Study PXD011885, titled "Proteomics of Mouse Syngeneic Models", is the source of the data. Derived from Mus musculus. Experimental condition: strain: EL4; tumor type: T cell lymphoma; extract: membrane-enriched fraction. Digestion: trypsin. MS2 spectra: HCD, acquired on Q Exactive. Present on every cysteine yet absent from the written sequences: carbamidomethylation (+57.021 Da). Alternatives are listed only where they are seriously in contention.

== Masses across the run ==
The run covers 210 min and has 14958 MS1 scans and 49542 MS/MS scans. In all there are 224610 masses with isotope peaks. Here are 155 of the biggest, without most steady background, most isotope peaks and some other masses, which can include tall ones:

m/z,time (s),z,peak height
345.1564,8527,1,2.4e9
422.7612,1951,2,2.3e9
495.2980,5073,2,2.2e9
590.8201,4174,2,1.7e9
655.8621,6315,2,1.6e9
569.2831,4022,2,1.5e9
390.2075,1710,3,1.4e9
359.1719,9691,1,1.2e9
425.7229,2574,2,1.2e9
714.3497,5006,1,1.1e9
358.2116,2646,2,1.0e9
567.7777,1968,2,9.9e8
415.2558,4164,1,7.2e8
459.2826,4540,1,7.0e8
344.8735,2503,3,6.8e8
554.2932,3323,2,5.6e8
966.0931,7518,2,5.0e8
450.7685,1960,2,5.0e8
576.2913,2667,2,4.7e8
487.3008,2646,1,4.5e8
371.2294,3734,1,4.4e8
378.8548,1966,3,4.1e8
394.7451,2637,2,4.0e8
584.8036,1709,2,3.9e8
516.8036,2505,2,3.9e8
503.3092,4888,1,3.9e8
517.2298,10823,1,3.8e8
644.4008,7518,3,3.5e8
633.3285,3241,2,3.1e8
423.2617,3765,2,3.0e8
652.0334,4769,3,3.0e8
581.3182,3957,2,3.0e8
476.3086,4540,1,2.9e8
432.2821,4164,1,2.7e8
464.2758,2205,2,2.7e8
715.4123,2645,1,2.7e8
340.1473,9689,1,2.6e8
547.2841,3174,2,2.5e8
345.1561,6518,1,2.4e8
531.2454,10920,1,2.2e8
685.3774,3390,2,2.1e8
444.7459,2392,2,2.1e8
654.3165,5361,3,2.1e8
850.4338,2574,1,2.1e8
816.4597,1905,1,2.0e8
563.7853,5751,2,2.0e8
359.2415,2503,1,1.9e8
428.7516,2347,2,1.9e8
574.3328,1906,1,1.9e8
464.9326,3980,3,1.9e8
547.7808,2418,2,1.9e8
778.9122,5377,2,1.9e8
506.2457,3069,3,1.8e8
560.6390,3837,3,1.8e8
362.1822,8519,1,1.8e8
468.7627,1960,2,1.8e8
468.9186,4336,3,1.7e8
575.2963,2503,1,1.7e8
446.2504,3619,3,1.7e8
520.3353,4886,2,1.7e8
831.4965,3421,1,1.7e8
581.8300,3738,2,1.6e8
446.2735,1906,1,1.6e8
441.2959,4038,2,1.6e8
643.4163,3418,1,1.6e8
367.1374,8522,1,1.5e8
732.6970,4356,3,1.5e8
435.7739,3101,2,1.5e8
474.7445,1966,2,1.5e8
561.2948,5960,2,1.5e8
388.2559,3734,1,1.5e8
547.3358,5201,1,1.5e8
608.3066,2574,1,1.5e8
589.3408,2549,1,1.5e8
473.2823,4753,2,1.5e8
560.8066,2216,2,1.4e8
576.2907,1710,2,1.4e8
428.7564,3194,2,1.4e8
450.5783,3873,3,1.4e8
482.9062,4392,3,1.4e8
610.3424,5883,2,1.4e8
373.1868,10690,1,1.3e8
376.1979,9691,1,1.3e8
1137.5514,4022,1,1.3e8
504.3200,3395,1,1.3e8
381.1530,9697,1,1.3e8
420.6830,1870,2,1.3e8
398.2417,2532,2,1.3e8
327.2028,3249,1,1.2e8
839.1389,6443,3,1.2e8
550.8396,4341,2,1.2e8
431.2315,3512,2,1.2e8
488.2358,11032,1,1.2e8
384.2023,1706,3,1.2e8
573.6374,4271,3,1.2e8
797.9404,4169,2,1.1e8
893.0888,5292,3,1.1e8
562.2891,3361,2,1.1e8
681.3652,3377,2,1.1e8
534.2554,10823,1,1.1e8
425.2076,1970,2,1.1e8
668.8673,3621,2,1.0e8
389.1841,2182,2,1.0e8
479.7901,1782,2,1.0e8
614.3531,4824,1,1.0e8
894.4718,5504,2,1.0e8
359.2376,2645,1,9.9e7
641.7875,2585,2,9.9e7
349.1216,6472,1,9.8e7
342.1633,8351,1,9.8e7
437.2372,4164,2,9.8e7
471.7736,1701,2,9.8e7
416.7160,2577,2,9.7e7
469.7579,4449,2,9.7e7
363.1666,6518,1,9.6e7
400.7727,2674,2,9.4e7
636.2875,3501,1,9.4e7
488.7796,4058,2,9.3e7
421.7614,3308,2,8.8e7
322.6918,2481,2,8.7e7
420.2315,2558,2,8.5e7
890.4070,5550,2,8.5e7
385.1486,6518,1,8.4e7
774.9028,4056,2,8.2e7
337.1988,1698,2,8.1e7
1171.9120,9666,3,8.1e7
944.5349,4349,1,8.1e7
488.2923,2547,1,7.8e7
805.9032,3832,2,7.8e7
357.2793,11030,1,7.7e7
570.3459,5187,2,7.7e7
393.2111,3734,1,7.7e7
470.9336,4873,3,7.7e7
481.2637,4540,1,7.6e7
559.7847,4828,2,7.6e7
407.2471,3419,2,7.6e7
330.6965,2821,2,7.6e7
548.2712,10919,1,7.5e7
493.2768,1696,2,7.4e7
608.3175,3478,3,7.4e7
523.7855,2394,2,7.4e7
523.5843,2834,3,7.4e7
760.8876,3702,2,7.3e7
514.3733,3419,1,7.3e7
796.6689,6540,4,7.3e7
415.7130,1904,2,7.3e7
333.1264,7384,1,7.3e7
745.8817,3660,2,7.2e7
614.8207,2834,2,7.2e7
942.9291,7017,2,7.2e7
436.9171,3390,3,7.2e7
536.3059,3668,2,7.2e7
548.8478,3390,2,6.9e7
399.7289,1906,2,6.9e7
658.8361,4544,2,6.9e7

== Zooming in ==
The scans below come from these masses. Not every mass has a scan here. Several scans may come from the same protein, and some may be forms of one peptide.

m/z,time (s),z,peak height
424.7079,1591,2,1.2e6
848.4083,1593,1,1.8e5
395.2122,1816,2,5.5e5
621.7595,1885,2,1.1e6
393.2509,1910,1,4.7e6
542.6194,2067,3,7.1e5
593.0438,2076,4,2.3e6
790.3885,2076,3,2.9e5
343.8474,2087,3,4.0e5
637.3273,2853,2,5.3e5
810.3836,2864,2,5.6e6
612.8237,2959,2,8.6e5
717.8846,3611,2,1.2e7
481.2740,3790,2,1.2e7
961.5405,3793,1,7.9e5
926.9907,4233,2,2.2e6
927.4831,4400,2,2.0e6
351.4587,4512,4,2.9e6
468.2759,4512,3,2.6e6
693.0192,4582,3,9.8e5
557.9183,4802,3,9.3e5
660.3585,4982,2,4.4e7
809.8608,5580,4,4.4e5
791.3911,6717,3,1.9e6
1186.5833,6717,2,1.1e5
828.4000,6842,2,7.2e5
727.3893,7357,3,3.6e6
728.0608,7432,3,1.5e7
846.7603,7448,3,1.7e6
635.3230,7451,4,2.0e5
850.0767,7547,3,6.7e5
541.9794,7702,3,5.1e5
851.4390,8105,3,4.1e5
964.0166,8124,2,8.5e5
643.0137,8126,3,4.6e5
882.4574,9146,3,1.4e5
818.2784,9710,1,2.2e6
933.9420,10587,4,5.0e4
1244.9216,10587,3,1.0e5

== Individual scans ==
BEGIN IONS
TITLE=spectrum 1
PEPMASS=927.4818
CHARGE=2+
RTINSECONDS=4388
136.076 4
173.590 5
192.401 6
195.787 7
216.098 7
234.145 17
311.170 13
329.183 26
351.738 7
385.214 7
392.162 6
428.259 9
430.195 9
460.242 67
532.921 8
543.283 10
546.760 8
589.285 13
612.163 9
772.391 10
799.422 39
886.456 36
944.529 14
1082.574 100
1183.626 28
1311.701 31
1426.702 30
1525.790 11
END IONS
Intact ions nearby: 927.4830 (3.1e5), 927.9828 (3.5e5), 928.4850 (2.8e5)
Leading candidate: LSQVN(+0.98)GATPVSPIEPESK
Posterior probability: 99%
From: Myb-binding protein 1A (Mybbp1a, Q7TPV4)
Peak labels:
y2: 234.145
y4: 460.242
y5: 589.285
y7: 799.422
y8: 886.456
y10: 1082.574
y11: 1183.626
y13: 1311.701
y14: 1426.702
y15: 1525.790
b3: 329.183
b4: 428.259
b5: 543.283
b8: 772.391
b3-H2O: 311.170
int(SQ): 216.098
int(SQVN(+0.98)): 430.195

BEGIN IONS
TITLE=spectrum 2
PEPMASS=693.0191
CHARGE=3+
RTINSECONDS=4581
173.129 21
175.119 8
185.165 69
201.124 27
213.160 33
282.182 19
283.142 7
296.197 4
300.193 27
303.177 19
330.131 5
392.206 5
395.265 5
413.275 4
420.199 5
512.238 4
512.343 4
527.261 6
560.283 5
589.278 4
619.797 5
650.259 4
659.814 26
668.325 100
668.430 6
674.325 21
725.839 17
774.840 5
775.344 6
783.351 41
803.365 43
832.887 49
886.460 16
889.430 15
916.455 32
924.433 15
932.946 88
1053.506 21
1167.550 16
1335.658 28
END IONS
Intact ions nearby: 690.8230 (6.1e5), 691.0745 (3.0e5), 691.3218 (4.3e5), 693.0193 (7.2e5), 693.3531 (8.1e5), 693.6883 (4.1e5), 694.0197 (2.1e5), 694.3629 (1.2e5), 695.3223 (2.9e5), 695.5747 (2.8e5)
Leading candidate: VLSLVDDPANHIENQEQR
Posterior probability: 99%
From: Large ribosomal subunit protein mL37 (Mrpl37, Q921S7)
Peak labels:
y1: 175.119
y2: 303.177
y4: 560.283
y5: 674.325
y6: 803.365
y7: 916.455
y8: 1053.506
y8++: 527.261
y9: 1167.550
y10++: 619.797
y11: 1335.658
y11++: 668.325
y12++: 725.839
y13++: 783.351
y14++: 832.887
y15++: 889.430
y16++: 932.946
b2: 213.160
b3: 300.193
b4: 413.275
b5: 512.343
y11-NH3++: 659.814
y13-NH3++: 774.840
y16-NH3++: 924.433
b3-H2O: 282.182
b4-H2O: 395.265
a2: 185.165
int(LS-CO): 173.129
int(LS): 201.124
int(PAN): 283.142
int(VDD): 330.131
int(PANH): 420.199
y13-NH3++ isotope: 775.344

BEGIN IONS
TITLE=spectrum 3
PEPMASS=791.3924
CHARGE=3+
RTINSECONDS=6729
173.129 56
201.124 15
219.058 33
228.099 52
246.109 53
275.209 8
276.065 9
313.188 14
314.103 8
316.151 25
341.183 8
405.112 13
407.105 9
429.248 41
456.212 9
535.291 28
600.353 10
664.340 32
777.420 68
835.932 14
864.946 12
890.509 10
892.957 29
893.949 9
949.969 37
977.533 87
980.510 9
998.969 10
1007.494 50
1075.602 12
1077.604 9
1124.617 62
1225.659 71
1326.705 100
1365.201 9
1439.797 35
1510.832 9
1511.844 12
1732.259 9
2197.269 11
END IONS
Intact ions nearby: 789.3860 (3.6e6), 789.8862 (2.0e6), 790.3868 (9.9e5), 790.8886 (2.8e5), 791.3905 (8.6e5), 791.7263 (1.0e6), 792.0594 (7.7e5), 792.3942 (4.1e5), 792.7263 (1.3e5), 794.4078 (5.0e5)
Leading candidate: SASLDNGGCALTTFSILEEMKK
Posterior probability: 99%
From: Sterol O-acyltransferase 1 (Soat1, Q61263)
Peak labels:
y2: 275.209
y4: 535.291
y5: 664.340
y6: 777.420
y7: 890.509
y8: 977.533
y9: 1124.617
y10: 1225.659
y11: 1326.705
y12: 1439.797
y13: 1510.832
y14++: 835.932
y16++: 892.957
y17++: 949.969
y18++: 1007.494
b3: 246.109
y18-NH3++: 998.969
b3-H2O: 228.099
b4-H2O: 341.183
b5-H2O: 456.212
int(SL-CO): 173.129
int(SL): 201.124
int(SLD): 316.151
y13 isotope: 1511.844

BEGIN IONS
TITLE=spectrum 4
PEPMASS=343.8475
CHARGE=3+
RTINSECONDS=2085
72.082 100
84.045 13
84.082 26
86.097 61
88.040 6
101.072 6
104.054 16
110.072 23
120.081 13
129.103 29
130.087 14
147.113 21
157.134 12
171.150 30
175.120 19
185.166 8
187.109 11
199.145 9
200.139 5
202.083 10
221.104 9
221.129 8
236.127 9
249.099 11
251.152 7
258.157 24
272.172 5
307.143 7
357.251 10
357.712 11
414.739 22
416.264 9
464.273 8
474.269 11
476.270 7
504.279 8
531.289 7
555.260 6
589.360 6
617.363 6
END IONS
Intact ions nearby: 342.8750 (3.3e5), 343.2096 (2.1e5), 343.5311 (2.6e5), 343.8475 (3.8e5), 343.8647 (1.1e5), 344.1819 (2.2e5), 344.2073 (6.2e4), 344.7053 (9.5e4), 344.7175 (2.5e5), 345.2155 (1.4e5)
Leading candidate: (-17.03)-QHIHDGALR
Posterior probability: 80%
From: Mannosyl-oligosaccharide glucosidase (Mogs, Q80UM7), if the peptide is right
Peak labels:
y1: 175.120
y4: 416.264
y5: 531.289
b2: 249.099
a1: 84.045
a2: 221.104
Imm-L/I: 86.097
Imm-D: 88.040
Imm-Q: 101.072
Imm-H: 110.072

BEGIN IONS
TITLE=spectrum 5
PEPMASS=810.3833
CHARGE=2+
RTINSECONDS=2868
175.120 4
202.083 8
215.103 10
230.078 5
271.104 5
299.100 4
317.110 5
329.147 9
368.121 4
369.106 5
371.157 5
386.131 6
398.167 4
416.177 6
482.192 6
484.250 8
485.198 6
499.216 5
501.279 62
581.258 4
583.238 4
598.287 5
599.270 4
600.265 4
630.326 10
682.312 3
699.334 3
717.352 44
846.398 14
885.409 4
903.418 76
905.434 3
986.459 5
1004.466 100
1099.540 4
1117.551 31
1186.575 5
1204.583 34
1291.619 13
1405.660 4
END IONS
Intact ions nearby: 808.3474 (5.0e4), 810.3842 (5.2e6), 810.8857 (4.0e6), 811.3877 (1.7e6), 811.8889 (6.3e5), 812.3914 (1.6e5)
Leading candidate: VDNSSLTGESEPQTR
Posterior probability: 99%
From: Sodium/potassium-transporting ATPase subunit alpha-1 (Atp1a1, Q8VDN2) (or a close relative)
Peak labels:
y1: 175.120
y4: 501.279
y5: 630.326
y7: 846.398
y9: 1004.466
y10: 1117.551
y11: 1204.583
y12: 1291.619
y13: 1405.660
b2: 215.103
b3: 329.147
b4: 416.177
y4-NH3: 484.250
y9-H2O: 986.459
y10-H2O: 1099.540
y11-H2O: 1186.575
b4-H2O: 398.167
b5-H2O: 485.198
b6-H2O: 598.287
b6-NH3: 599.270
b7-H2O: 699.334
int(NS): 202.083
int(DN): 230.078
int(DNS-H2O): 299.100
int(DNS): 317.110

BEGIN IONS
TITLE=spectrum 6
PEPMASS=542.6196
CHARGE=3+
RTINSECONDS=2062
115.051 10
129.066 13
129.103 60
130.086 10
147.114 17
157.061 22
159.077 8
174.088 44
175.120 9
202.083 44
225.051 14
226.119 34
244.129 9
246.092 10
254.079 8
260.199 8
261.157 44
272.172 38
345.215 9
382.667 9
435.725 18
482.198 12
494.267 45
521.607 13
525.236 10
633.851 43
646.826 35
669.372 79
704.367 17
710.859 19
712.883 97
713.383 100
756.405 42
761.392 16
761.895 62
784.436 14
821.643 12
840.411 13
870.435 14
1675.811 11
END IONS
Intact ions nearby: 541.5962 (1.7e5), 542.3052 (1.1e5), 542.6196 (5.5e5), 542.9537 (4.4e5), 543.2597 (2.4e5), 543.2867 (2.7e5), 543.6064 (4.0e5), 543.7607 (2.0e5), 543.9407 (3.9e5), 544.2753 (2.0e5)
Leading candidate: NSSATRPQGPAGQLNK
Posterior probability: 90%
From: Ribosomal RNA processing protein 1 homolog B (Rrp1b, Q91YK2)
Peak labels:
y1: 147.114
y2: 261.157
y8: 784.436
y12++: 633.851
y13++: 669.372
y14++: 712.883
y15++: 756.405
b2: 202.083
y1-H2O: 129.103
y1-NH3: 130.086
y2-NH3: 244.129
y14-NH3++: 704.367
a2: 174.088
int(AG): 129.066
int(SA): 159.077
int(PQ): 226.119
y14++ isotope: 713.383

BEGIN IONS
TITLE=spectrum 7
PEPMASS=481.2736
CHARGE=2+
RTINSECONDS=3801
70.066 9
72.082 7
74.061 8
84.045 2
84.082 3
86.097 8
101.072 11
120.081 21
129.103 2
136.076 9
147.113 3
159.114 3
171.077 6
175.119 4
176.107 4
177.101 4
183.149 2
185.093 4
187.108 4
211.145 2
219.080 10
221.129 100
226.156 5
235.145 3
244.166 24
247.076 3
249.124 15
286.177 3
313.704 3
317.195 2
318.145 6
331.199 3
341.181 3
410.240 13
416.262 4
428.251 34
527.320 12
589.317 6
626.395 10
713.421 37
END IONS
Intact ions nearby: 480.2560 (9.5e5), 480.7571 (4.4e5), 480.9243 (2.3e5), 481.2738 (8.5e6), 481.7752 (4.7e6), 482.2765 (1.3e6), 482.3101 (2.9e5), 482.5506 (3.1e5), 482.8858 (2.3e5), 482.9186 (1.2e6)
Leading candidate: TFSVVPSPK
Posterior probability: 99%
From: Tubulin beta-5 chain (Tubb5, P99024) (or a close relative)
Peak labels:
y1: 147.113
y2: 244.166
y3: 331.199
y4: 428.251
y5: 527.320
y6: 626.395
y7: 713.421
b2: 249.124
y1-H2O: 129.103
y2-H2O: 226.156
y4-H2O: 410.240
b3-H2O: 318.145
a1: 74.061
a2: 221.129
int(SV-CO): 159.114
int(PS): 185.093
int(SV): 187.108
int(SVV): 286.177
Imm-P: 70.066
Imm-V: 72.082
Imm-K-NH3: 84.082
Imm-F: 120.081

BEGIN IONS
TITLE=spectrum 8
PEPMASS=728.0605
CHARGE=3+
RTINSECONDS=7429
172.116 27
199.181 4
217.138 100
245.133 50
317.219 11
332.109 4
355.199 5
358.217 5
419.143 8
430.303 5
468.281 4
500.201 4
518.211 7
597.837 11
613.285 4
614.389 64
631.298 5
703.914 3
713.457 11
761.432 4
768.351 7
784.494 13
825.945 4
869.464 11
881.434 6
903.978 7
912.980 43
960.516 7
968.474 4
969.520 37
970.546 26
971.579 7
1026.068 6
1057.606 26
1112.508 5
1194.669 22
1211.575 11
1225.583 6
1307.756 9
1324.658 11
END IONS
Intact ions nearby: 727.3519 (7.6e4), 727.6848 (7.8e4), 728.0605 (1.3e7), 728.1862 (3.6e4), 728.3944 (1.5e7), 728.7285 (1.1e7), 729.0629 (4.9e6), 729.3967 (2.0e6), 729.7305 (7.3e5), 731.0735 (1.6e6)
Leading candidate: MLISSEDVLHSWAVPSLGLK
Posterior probability: 99%
From: Cytochrome c oxidase subunit 2 (Mtco2, P00405)
Peak labels:
y3: 317.219
y4: 430.303
y6: 614.389
y7: 713.457
y8: 784.494
y10: 1057.606
y11: 1194.669
y11++: 597.837
y12: 1307.756
y13++: 703.914
y14++: 761.432
y15++: 825.945
y16++: 869.464
y17++: 912.980
y18++: 969.520
y19++: 1026.068
b2: 245.133
b3: 358.217
y17-H2O++: 903.978
y18-H2O++: 960.516
a2: 217.138
int(SED): 332.109
int(AVPS): 355.199
int(SSED): 419.143
int(PSLGL): 468.281

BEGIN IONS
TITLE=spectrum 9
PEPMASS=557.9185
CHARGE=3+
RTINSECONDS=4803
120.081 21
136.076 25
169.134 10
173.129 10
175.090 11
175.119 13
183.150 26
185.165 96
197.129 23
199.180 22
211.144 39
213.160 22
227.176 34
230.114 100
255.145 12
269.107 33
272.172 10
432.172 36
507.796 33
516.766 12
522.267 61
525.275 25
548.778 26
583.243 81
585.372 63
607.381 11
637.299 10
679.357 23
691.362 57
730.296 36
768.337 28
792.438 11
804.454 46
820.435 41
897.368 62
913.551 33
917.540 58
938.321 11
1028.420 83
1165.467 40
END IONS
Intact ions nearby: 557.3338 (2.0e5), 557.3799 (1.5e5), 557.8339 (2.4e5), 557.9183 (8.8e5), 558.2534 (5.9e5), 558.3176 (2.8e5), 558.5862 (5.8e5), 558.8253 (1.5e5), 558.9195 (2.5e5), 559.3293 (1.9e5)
Leading candidate: IVYMHMEMDSYPR
Posterior probability: 99%
From: Regulator of G-protein signaling 13 (Rgs13, Q8K443)
Peak labels:
y1: 175.119
y2: 272.172
y4: 522.267
y5: 637.299
y6: 768.337
y8: 1028.420
y9++: 583.243
y11++: 730.296
b2: 213.160
y2-NH3: 255.145
a2: 185.165
int(MH): 269.107
int(YMH): 432.172
Imm-Y: 136.076

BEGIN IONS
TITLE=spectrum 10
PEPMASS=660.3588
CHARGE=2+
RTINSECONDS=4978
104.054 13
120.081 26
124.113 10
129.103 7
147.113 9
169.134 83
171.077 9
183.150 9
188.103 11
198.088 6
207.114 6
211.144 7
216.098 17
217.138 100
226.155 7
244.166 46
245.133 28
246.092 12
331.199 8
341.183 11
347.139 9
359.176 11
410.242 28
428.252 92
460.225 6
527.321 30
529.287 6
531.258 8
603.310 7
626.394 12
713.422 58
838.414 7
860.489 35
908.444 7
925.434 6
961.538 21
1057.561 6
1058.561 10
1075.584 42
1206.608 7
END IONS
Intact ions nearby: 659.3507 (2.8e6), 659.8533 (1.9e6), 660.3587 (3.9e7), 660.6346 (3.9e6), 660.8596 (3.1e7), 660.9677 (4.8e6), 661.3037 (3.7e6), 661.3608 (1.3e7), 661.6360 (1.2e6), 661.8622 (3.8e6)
Compared with scan 7, this peptide measures about 358.17 Da heavier. Shared peaks include scan 7's y1, y2, y3, y4, y5, y6 and y7.
Leading candidate: IMNTFSVVPSPK
Posterior probability: 99%
From: Tubulin beta-5 chain (Tubb5, P99024) (or a close relative)
Peak labels:
y1: 147.113
y2: 244.166
y3: 331.199
y4: 428.252
y5: 527.321
y6: 626.394
y7: 713.422
y8: 860.489
y9: 961.538
y10: 1075.584
b2: 245.133
b3: 359.176
b4: 460.225
y1-H2O: 129.103
y2-H2O: 226.155
y4-H2O: 410.242
y10-NH3: 1058.561
y10-H2O++: 529.287
a2: 217.138
int(NT-CO): 188.103
int(NT-H2O): 198.088
int(NT): 216.098
int(MN): 246.092
int(MNT): 347.139
Imm-M: 104.054
Imm-F: 120.081

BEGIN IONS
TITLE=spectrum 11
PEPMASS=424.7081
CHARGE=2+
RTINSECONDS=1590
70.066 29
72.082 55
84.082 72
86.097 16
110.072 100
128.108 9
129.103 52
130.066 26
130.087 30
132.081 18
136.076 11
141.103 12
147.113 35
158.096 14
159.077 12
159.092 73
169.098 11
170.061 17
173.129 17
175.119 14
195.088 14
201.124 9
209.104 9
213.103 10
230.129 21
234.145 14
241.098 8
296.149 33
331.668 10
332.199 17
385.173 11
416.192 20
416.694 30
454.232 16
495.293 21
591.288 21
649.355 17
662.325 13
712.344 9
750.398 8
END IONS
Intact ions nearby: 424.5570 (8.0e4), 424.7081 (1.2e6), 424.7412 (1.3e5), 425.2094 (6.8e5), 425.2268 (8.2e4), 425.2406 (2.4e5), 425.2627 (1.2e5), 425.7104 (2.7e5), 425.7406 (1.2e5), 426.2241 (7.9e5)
Leading candidate: WAHGYSK
Posterior probability: 99%
From: Sterol O-acyltransferase 1 (Soat1, Q61263)
Peak labels:
y1: 147.113
y2: 234.145
y4: 454.232
y5: 591.288
y5++: 296.149
y6: 662.325
y6++: 331.668
y1-H2O: 129.103
y1-NH3: 130.087
a2: 230.129
p-NH3++: 416.192
int(HG): 195.088
int(AH): 209.104
Imm-K-NH3: 84.082
Imm-H: 110.072
Imm-Y: 136.076
Imm-W: 159.092

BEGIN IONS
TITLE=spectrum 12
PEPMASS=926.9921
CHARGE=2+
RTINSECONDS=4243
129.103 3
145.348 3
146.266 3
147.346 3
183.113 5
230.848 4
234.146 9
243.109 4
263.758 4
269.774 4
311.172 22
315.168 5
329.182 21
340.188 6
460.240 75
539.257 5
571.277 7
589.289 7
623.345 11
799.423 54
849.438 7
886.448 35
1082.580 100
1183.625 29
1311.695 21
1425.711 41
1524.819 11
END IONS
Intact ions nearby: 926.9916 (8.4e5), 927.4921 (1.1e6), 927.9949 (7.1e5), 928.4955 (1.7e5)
Compared with scan 1, the neutral mass is about 0.98 Da lighter. Shared peaks include that scan's y2, y4, y5, y7, y8, y10, y11 and y13. Shifted by that mass: that scan's y14 to 1425.711, y15 to 1524.819.
Leading candidate: LSQVNGATPVSPIEPESK
Posterior probability: 99%
From: Myb-binding protein 1A (Mybbp1a, Q7TPV4)
Peak labels:
y2: 234.146
y4: 460.240
y5: 589.289
y7: 799.423
y8: 886.448
y10: 1082.580
y11: 1183.625
y13: 1311.695
y14: 1425.711
y15: 1524.819
b3: 329.182
y1-H2O: 129.103
y5-H2O: 571.277
b2-H2O: 183.113
b3-H2O: 311.172
int(NGA): 243.109
int(SQV): 315.168
int(PIE): 340.188
int(PVSPIE): 623.345

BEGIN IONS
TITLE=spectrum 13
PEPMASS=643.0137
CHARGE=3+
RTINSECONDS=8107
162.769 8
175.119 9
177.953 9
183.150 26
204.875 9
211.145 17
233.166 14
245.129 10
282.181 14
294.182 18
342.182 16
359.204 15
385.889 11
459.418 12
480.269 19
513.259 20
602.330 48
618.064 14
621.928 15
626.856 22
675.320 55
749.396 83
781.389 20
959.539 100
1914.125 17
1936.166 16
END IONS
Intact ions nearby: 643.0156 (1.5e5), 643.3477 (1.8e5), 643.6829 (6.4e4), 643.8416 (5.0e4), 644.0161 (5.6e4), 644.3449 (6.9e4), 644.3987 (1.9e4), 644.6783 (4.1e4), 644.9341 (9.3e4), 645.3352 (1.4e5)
Leading candidate: MDPALFPPVPLFSGVPSR
Posterior probability: 90%
From: Mannosyl-oligosaccharide glucosidase (Mogs, Q80UM7)
Peak labels:
y1: 175.119
y3: 359.204
y6: 602.330
y7: 749.396
y9: 959.539
y9++: 480.269
y12++: 626.856
b6: 675.320
y3-NH3: 342.182
int(PL-CO): 183.150
int(PL): 211.145
int(FP): 245.129
int(PAL): 282.181
int(PPV): 294.182

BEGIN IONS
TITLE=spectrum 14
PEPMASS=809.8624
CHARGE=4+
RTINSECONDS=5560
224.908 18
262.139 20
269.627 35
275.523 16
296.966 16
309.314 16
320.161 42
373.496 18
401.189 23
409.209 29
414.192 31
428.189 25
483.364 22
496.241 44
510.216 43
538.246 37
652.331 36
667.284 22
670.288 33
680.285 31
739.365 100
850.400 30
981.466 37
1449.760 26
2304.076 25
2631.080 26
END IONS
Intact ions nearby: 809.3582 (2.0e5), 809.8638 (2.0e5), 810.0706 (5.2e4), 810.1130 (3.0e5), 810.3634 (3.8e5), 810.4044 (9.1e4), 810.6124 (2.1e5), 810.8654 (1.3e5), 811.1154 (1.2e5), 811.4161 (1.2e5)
Leading candidate: M(+15.99)T(-18.01)VAHMWFDNQIHEADTTENQSGVSFDK
Posterior probability: 35%
From: Sodium/potassium-transporting ATPase subunit alpha-1 (Atp1a1, Q8VDN2), if the peptide is right
Peak labels:
y2: 262.139
y3: 409.209
y4: 496.241
y6: 652.331
y7: 739.365
y9: 981.466
b4: 401.189
b5: 538.246
b5++: 269.627
b7++: 428.189
b11++: 680.285
y8-NH3: 850.400

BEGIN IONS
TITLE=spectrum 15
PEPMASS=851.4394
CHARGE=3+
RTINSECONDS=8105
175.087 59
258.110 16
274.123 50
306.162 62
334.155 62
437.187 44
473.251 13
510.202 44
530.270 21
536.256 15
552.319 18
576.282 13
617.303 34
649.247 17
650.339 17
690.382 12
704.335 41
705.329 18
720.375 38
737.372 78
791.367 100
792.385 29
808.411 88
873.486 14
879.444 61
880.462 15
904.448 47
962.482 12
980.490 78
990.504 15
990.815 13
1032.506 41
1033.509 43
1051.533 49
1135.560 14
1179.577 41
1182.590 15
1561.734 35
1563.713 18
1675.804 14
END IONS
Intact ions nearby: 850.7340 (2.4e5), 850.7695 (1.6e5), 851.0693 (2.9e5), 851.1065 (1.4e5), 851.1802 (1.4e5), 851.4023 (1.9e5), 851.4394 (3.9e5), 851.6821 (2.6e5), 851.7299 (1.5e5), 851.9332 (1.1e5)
Leading candidate: unassigned
Part of the spectrum fits: LCYVALDFEQEMATAASSSSLEK (3+), giving b2 274.123, b3 437.187, b4 536.256, y6 650.339, b6 720.375, y7 737.372, y9 879.444, y10 980.490, y11 1051.533

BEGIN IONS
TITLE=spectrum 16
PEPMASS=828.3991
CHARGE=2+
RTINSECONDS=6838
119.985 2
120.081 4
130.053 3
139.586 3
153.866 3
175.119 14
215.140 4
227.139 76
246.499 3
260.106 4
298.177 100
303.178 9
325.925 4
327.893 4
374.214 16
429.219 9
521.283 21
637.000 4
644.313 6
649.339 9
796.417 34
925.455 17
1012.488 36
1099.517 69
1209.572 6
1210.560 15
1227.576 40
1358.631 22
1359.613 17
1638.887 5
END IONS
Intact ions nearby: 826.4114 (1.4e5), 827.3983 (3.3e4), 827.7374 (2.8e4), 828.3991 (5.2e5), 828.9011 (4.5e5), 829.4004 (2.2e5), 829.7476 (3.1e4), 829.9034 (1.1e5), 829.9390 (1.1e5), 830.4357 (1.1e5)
Leading candidate: (+42.01)-ALAMQSSEFQFAQR
Posterior probability: 99%
From: Ribosomal RNA processing protein 1 homolog B (Rrp1b, Q91YK2)
Peak labels:
y1: 175.119
y2: 303.178
y3: 374.214
y4: 521.283
y5: 649.339
y6: 796.417
y7: 925.455
y8: 1012.488
y9: 1099.517
y10: 1227.576
y11: 1358.631
b2: 227.139
b3: 298.177
b4: 429.219
b6: 644.313
y10-H2O: 1209.572
y10-NH3: 1210.560
int(MQ): 260.106
Imm-F: 120.081

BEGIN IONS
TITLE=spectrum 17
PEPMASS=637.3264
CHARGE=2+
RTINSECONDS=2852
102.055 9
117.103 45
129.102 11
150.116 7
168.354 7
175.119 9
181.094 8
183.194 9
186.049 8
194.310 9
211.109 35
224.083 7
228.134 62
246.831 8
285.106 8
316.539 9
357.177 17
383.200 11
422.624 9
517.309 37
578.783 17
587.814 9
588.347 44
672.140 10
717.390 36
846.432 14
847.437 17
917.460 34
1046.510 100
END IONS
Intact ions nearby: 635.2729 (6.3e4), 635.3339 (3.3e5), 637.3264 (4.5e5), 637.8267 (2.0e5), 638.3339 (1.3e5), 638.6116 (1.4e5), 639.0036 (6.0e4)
Leading candidate: VQEAEEAGTALR
Posterior probability: 99%
From: Arf-GAP with coiled-coil, ANK repeat and PH domain-containing protein 1 (Acap1, Q8K2H4)
Peak labels:
y1: 175.119
y5: 517.309
y6: 588.347
y7: 717.390
y8: 846.432
y10: 1046.510
b2: 228.134
b3: 357.177
y11-H2O++: 578.783
b2-NH3: 211.109
Imm-E: 102.055

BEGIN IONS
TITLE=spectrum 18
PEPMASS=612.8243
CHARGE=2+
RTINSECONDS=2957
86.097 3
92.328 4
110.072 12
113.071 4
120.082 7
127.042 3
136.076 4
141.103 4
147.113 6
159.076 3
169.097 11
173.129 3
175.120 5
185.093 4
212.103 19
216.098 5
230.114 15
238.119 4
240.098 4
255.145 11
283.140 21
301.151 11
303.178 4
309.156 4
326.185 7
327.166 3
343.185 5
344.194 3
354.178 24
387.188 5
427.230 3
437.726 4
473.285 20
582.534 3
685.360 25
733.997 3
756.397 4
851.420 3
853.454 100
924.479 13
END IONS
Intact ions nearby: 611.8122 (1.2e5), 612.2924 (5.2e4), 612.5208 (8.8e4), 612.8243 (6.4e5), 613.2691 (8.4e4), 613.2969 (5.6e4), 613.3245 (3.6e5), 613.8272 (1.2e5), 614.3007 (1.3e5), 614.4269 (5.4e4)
Leading candidate: AGTAAPAPDGLAGR
Posterior probability: 99%
From: Protein C-mannosyl-transferase DPY19L1 (Dpy19l1, A6X919)
Peak labels:
y1: 175.120
y3: 303.178
y5: 473.285
y7: 685.360
y7++: 343.185
y8: 756.397
y9: 853.454
y9++: 427.230
b3: 230.114
b4: 301.151
b3-H2O: 212.103
b4-H2O: 283.140
b5-H2O: 354.178
int(AP-CO): 141.103
int(GT): 159.076
int(AP): 169.097
Imm-L/I: 86.097

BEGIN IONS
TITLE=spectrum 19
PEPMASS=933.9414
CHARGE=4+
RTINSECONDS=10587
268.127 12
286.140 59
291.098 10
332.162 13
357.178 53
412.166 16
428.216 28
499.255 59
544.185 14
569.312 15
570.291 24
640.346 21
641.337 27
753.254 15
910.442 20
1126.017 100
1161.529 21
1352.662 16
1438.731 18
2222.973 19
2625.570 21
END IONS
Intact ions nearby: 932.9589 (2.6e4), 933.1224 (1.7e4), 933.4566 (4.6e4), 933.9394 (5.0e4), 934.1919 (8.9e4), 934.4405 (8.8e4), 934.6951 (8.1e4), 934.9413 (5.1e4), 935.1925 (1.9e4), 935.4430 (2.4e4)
Leading candidate: (+42.01)-ATAAAAAAAAAAAAAAAMAPPGCPGSCPNFAVVCSFLER
Posterior probability: 90%
From: Remodeling and spacing factor 1 (Rsf1, Q3UUS5)
Peak labels:
y7: 910.442
y12: 1438.731
y20++: 1126.017
y21++: 1161.529
b3: 286.140
b4: 357.178
b5: 428.216
b6: 499.255
b7: 570.291
b8: 641.337
b3-H2O: 268.127
int(PPGC): 412.166

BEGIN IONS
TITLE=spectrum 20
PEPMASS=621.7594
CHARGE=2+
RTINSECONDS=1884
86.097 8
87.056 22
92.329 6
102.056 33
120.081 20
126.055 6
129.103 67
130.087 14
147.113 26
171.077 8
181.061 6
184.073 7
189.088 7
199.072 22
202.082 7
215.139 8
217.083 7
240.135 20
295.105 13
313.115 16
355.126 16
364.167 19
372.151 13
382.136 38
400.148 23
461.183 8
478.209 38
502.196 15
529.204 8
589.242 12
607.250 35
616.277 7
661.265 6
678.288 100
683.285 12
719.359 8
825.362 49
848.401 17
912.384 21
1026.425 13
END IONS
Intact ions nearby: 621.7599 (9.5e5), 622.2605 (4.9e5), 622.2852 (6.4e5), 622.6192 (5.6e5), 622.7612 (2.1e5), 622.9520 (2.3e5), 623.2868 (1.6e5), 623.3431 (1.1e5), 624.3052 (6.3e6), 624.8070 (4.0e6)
Leading candidate: ESNSFAENGCK
Posterior probability: 99%
From: Sterol-C5-desaturase (Fungal ERG3, delta-5-desaturase) homolog (S. cerevisae) (Sc5d, Q8R1S3)
Peak labels:
y1: 147.113
y3: 364.167
y4: 478.209
y5: 607.250
y6: 678.288
y7: 825.362
y8: 912.384
y9: 1026.425
b2: 217.083
y1-H2O: 129.103
y1-NH3: 130.087
y4-NH3: 461.183
y5-H2O: 589.242
y6-NH3: 661.265
b2-H2O: 199.072
b3-H2O: 313.115
b4-H2O: 400.148
a1: 102.056
a2: 189.088
int(SN-H2O): 184.073
int(SN): 202.082
int(AENG): 372.151
Imm-N: 87.056
Imm-F: 120.081

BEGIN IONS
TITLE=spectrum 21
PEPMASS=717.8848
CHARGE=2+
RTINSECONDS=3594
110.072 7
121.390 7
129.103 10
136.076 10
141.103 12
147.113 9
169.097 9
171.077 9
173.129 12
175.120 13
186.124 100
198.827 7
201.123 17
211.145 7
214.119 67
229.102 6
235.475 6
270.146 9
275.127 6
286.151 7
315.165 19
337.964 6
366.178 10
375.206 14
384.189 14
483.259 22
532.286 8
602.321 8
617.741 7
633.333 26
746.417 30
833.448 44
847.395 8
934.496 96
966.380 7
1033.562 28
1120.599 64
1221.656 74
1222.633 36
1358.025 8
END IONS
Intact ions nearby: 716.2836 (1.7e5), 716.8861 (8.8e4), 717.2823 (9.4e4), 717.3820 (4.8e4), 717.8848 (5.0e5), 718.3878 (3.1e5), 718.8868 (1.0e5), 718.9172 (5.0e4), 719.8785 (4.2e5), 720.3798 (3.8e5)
Leading candidate: NVTSVTSLTTQQR
Posterior probability: 99%
From: Myb-binding protein 1A (Mybbp1a, Q7TPV4)
Peak labels:
y1: 175.120
y4: 532.286
y5: 633.333
y6: 746.417
y7: 833.448
y8: 934.496
y9: 1033.562
y10: 1120.599
y11: 1221.656
b2: 214.119
b3: 315.165
b6: 602.321
y2-NH3: 286.151
b4-H2O: 384.189
b5-H2O: 483.259
a2: 186.124
int(VT-CO): 173.129
int(VT): 201.123

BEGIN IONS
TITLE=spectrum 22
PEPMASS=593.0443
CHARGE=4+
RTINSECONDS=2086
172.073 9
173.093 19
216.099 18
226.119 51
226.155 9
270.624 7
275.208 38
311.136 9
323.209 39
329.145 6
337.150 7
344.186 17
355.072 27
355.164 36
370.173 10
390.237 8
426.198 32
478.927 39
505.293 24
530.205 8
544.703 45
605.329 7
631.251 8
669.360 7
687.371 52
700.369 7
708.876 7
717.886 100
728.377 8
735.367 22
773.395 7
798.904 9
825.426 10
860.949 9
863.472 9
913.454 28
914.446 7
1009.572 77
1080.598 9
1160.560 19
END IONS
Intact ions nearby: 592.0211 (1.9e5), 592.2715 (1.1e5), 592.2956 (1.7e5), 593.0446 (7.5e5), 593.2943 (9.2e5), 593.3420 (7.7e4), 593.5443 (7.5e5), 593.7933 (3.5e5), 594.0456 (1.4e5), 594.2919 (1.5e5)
Leading candidate: ATSGACTASQPQEAPPKPAEDKK
Posterior probability: 99%
From: Putative lipid scramblase CLPTM1 (Clptm1, Q8VBZ3)
Peak labels:
y2: 275.208
y3: 390.237
y6: 687.371
y6++: 344.186
y9: 1009.572
y9++: 505.293
y10: 1080.598
y11++: 605.329
y12++: 669.360
y13++: 717.886
y13+++: 478.927
y15++: 825.426
y16++: 860.949
b2: 173.093
y13-H2O++: 708.876
y14-NH3++: 773.395
b5-H2O: 370.173
b6-H2O: 530.205
b7-H2O: 631.251
int(SQ): 216.099
int(QP): 226.119
int(PK): 226.155
int(QEA-H2O): 311.136
int(PPK): 323.209
int(QEA): 329.145
int(PQE-H2O): 337.150
int(PQE): 355.164
int(PQEA): 426.198

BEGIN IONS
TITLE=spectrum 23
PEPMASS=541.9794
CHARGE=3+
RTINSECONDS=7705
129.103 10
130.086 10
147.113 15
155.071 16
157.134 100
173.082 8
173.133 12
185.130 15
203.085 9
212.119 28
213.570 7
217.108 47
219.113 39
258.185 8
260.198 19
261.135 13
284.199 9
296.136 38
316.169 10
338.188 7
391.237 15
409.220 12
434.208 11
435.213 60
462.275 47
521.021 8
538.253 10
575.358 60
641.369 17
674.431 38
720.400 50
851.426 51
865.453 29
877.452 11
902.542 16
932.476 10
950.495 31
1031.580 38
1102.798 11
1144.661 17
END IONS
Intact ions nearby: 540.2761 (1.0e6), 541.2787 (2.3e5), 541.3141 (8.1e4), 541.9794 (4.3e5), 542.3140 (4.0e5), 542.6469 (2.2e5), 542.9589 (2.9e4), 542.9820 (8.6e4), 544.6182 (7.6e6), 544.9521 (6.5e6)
Leading candidate: ALTGHLEEVVLAMLK
Posterior probability: 99%
From: Annexin A1 (Anxa1, P10107)
Peak labels:
y1: 147.113
y2: 260.198
y3: 391.237
y4: 462.275
y5: 575.358
y6: 674.431
y8: 902.542
y9: 1031.580
y10: 1144.661
y11++: 641.369
y13++: 720.400
b2: 185.130
b8: 851.426
b9: 950.495
y1-H2O: 129.103
y1-NH3: 130.086
b9-H2O: 932.476
a2: 157.134
a3: 258.185
int(AM): 203.085
int(VLA): 284.199
int(TGH): 296.136
int(LAM): 316.169
int(LTGH): 409.220

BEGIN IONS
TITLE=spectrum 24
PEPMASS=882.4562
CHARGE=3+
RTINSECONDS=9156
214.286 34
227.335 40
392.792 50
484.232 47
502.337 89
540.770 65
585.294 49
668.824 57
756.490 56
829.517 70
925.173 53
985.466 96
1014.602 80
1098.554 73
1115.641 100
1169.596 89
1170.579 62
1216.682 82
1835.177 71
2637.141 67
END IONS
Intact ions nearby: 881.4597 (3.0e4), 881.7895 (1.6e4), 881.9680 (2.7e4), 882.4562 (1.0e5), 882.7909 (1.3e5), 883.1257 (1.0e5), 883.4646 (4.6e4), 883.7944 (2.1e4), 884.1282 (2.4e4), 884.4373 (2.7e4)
Leading candidate: DTEGRDPLTIAMETTNADIVTLLR
Posterior probability: 90%
From: Arf-GAP with coiled-coil, ANK repeat and PH domain-containing protein 1 (Acap1, Q8K2H4)
Peak labels:
y4: 502.337
y7: 829.517
y9: 1014.602
y10: 1115.641
y11: 1216.682
b9: 985.466
b10: 1098.554
b11: 1169.596
b11++: 585.294
b9-H2O++: 484.232
b10-H2O++: 540.770
b22-H2O++: 1170.579

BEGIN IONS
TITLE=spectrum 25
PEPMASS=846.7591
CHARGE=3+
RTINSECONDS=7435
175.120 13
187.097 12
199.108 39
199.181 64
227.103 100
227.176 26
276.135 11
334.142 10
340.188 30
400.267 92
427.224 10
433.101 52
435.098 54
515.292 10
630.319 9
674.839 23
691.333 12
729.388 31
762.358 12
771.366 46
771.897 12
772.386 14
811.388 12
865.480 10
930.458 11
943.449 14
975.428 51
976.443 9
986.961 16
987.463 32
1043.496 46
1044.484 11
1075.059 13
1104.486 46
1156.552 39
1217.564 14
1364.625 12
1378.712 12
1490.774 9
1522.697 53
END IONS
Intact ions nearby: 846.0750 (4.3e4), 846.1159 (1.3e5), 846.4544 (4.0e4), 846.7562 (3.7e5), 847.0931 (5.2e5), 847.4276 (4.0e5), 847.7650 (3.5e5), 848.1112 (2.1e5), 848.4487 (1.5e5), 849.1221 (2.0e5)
Leading candidate: IIPEISTYVGTFLEGCQDDPKR
Posterior probability: 99%
From: Myb-binding protein 1A (Mybbp1a, Q7TPV4)
Peak labels:
y1: 175.120
y3: 400.267
y4: 515.292
y5: 630.319
y8: 975.428
y9: 1104.486
y10: 1217.564
y11: 1364.625
y13: 1522.697
y14++: 811.388
y16++: 943.449
y17++: 986.961
y18++: 1043.496
y20++: 1156.552
y20+++: 771.366
b2: 227.176
a2: 199.181
int(PE-CO): 199.108
int(PE): 227.103
int(IPE): 340.188
int(PEISTY): 691.333
y17++ isotope: 987.463

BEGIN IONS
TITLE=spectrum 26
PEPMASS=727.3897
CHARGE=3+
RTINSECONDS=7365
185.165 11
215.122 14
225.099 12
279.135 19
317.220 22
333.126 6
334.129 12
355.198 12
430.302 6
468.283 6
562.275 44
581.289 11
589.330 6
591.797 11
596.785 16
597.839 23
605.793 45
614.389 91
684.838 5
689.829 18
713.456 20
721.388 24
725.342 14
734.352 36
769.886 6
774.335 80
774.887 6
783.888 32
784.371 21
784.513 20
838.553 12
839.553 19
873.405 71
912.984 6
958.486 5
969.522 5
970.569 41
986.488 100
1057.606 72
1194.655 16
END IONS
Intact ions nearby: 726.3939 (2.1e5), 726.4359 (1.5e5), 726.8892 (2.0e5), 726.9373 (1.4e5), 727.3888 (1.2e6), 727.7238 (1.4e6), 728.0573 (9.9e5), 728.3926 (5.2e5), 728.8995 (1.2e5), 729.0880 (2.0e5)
Leading candidate: unassigned

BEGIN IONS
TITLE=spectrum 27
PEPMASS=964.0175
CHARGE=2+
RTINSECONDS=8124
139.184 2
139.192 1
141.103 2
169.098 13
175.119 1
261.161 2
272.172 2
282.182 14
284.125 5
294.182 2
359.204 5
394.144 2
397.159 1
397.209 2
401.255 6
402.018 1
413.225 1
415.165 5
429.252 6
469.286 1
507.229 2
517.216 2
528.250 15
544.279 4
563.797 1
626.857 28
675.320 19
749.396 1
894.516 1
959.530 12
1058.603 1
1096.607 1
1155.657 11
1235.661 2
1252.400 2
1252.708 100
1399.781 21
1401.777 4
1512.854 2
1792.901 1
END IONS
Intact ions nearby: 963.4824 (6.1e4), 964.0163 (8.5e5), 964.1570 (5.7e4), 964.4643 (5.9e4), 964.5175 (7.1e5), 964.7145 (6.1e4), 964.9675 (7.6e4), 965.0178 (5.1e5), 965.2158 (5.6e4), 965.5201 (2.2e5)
Same neutral mass as scan 13, in a different charge state and at about the same time. Recurring here: that scan's b6, y1, y3, y7, y9 and y12++.
Leading candidate: MDPALFPPVPLFSGVPSR
Posterior probability: 99%
From: Mannosyl-oligosaccharide glucosidase (Mogs, Q80UM7)
Peak labels:
y1: 175.119
y3: 359.204
y7: 749.396
y9: 959.530
y10: 1058.603
y11: 1155.657
y12: 1252.708
y12++: 626.857
y13: 1399.781
y14: 1512.854
b4: 415.165
b5: 528.250
b6: 675.320
b4-H2O: 397.159
int(PA-CO): 141.103
int(PA): 169.098
int(LF): 261.161
int(PAL): 282.182
int(DPA): 284.125
int(PPV): 294.182
int(DPAL): 397.209
int(PALF): 429.252

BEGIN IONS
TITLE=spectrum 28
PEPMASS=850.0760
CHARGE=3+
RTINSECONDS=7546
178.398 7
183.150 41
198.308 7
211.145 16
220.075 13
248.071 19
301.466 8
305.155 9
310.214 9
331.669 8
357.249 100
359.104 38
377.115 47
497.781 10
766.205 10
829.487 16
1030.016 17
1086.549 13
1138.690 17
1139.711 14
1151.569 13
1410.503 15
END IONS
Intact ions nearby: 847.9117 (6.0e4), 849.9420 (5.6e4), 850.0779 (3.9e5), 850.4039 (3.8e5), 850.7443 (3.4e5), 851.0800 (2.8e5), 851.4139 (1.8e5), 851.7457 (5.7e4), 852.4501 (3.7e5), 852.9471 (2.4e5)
Leading candidate: CSEICGSNHSFMPIVLEMVPLK
Posterior probability: 90%
From: Cytochrome c oxidase subunit 2 (Mtco2, P00405)
Peak labels:
y3: 357.249
y7: 829.487
y10: 1138.690
y18++: 1030.016
y19++: 1086.549
b2: 248.071
b3: 377.115
b12: 1410.503
b3-H2O: 359.104
a2: 220.075
int(PI-CO): 183.150
int(PI): 211.145
int(PIV): 310.214

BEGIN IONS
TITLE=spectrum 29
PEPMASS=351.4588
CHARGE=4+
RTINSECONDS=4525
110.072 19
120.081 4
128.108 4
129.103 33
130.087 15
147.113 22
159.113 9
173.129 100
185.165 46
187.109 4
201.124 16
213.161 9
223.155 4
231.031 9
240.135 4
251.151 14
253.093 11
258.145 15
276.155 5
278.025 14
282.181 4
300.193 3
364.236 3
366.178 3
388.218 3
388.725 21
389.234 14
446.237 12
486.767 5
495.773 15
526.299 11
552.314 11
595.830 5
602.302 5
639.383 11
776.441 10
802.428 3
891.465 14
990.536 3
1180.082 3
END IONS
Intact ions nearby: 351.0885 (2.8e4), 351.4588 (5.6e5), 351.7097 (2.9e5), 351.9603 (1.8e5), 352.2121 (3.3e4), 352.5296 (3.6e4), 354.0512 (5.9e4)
Leading candidate: LVSLVDHLHLEK
Posterior probability: 99%
From: Myb-binding protein 1A (Mybbp1a, Q7TPV4)
Peak labels:
y1: 147.113
y2: 276.155
y3: 389.234
y4: 526.299
y5: 639.383
y6: 776.441
y6++: 388.725
y7: 891.465
y7++: 446.237
y8: 990.536
y8++: 495.773
y9++: 552.314
y10++: 595.830
b2: 213.161
b3: 300.193
y1-H2O: 129.103
y1-NH3: 130.087
y2-H2O: 258.145
y8-H2O++: 486.767
b3-H2O: 282.181
a2: 185.165
int(VS-CO): 159.113
int(SL-CO): 173.129
int(VS): 187.109
int(SL): 201.124
int(HL-CO): 223.155
int(HL): 251.151
int(DH): 253.093
int(LHL): 364.236
int(DHL): 366.178
Imm-H: 110.072

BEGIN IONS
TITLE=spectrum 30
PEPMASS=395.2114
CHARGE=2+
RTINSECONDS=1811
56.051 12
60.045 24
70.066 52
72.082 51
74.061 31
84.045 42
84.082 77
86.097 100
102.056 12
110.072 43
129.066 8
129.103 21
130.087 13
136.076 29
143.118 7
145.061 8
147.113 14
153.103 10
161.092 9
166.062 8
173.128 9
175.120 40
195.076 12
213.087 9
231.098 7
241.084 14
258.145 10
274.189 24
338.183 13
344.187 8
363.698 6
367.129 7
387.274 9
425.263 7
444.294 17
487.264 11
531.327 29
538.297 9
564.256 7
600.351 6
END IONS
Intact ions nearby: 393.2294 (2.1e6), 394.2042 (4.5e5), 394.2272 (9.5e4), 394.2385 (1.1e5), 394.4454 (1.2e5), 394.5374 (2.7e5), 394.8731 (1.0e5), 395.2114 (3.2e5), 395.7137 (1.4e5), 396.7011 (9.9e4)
Leading candidate: EESGLVR
Posterior probability: 99%
From: Large ribosomal subunit protein uL10m (Mrpl10, Q3TBW2)
Peak labels:
y1: 175.120
y2: 274.189
y3: 387.274
y4: 444.294
y5: 531.327
b2-H2O: 241.084
a1: 102.056
a2: 231.098
int(SGL): 258.145
Imm-S: 60.045
Imm-V: 72.082
Imm-E-H2O: 84.045
Imm-L/I: 86.097

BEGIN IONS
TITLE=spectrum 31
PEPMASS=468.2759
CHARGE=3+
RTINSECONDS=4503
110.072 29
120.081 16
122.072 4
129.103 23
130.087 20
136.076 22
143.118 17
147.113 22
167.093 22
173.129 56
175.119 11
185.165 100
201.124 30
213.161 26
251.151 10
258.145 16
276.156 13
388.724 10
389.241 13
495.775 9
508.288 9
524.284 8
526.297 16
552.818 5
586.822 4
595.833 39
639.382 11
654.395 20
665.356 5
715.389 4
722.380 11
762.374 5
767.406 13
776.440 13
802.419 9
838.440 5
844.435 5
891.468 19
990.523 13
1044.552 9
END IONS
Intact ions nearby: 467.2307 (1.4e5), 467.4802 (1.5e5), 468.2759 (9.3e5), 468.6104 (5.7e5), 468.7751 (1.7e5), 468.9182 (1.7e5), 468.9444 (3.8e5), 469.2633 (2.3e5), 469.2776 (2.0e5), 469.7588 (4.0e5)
The same neutral mass as scan 29, at another charge and at about the same time. Shared peaks include scan 29's y3, y4, y5, y6, y6++, y7, y8++ and y10++.
Leading candidate: LVSLVDHLHLEK
Posterior probability: 99%
From: Myb-binding protein 1A (Mybbp1a, Q7TPV4)
Peak labels:
y1: 147.113
y2: 276.156
y3: 389.241
y4: 526.297
y5: 639.382
y6: 776.440
y6++: 388.724
y7: 891.468
y8++: 495.775
y10++: 595.833
b2: 213.161
y1-H2O: 129.103
y1-NH3: 130.087
y2-H2O: 258.145
y4-H2O: 508.288
y10-H2O++: 586.822
a2: 185.165
int(SL-CO): 173.129
int(SL): 201.124
int(HL): 251.151
Imm-H: 110.072

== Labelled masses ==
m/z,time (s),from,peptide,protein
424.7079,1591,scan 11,WAHGYSK,Soat1
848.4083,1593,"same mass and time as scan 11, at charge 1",WAHGYSK,Soat1
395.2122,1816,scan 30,EESGLVR,Mrpl10
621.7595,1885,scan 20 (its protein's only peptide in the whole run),ESNSFAENGCK,Sc5d (rests on one peptide)
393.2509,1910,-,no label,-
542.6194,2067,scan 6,NSSATRPQGPAGQLNK,Rrp1b
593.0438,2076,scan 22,ATSGACTASQPQEAPPKPAEDKK,Clptm1
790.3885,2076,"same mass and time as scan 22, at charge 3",ATSGACTASQPQEAPPKPAEDKK,Clptm1
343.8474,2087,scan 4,(-17.03)-QHIHDGALR (uncertain),"Mogs, if the peptide is right"
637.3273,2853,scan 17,VQEAEEAGTALR,Acap1
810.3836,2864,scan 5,VDNSSLTGESEPQTR,Atp1a1 (or a close relative)
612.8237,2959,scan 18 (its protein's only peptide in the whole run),AGTAAPAPDGLAGR,Dpy19l1 (rests on one peptide)
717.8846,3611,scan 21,NVTSVTSLTTQQR,Mybbp1a
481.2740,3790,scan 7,TFSVVPSPK,Tubb5 (or a close relative)
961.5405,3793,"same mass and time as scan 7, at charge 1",TFSVVPSPK,Tubb5 (or a close relative)
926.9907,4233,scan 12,LSQVNGATPVSPIEPESK,Mybbp1a
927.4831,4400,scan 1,LSQVN(+0.98)GATPVSPIEPESK,Mybbp1a
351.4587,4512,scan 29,LVSLVDHLHLEK,Mybbp1a
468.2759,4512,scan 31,LVSLVDHLHLEK,Mybbp1a
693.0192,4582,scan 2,VLSLVDDPANHIENQEQR,Mrpl37
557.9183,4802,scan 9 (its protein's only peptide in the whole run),IVYMHMEMDSYPR,Rgs13 (rests on one peptide)
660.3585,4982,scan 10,IMNTFSVVPSPK,Tubb5 (or a close relative)
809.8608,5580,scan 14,M(+15.99)T(-18.01)VAHMWFDNQIHEADTTENQSGVSFDK (only a guess),"Atp1a1, if the peptide is right"
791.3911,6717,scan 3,SASLDNGGCALTTFSILEEMKK,Soat1
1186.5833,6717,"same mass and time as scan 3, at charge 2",SASLDNGGCALTTFSILEEMKK,Soat1
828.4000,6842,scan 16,(+42.01)-ALAMQSSEFQFAQR,Rrp1b
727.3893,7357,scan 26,no label,-
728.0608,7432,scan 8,MLISSEDVLHSWAVPSLGLK,Mtco2
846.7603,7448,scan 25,IIPEISTYVGTFLEGCQDDPKR,Mybbp1a
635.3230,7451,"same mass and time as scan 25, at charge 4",IIPEISTYVGTFLEGCQDDPKR,Mybbp1a
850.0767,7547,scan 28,CSEICGSNHSFMPIVLEMVPLK,Mtco2
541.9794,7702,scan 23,ALTGHLEEVVLAMLK,Anxa1
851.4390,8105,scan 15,no label,-
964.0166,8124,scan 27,MDPALFPPVPLFSGVPSR,Mogs
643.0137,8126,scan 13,MDPALFPPVPLFSGVPSR,Mogs
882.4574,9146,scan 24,DTEGRDPLTIAMETTNADIVTLLR,Acap1
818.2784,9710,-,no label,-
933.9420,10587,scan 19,(+42.01)-ATAAAAAAAAAAAAAAAMAPPGCPGSCPNFAVVCSFLER,Rsf1
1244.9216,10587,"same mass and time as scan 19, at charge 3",(+42.01)-ATAAAAAAAAAAAAAAAMAPPGCPGSCPNFAVVCSFLER,Rsf1

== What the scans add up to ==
- Scans 1, 12, 21, 25, 29 and 31: 4 peptides of Myb-binding protein 1A (Mybbp1a, Q7TPV4). These scans cover residues 346-367, 454-465, 556-568 and 1270-1287 of its 1344 residues.
- Scans 3 and 11: 2 peptides of Sterol O-acyltransferase 1 (Soat1, Q61263). These scans cover residues 74-95 and 196-202 of its 540 residues.
- Scans 6 and 16: 2 peptides of Ribosomal RNA processing protein 1 homolog B (Rrp1b, Q91YK2). These scans cover residues 2-15 and 627-642 of its 724 residues.
- Scans 7 and 10: 2 peptides of Tubulin beta-5 chain (Tubb5, P99024). These scans cover residues 163-174 of its 444 residues. Each could also come from a close relative.
- Scans 8 and 28: 2 peptides of Cytochrome c oxidase subunit 2 (Mtco2, P00405). These scans cover residues 152-171 and 196-217 of its 227 residues.
- Scans 17 and 24: 2 peptides of Arf-GAP with coiled-coil, ANK repeat and PH domain-containing protein 1 (Acap1, Q8K2H4). These scans cover residues 149-160 and 670-693 of its 740 residues.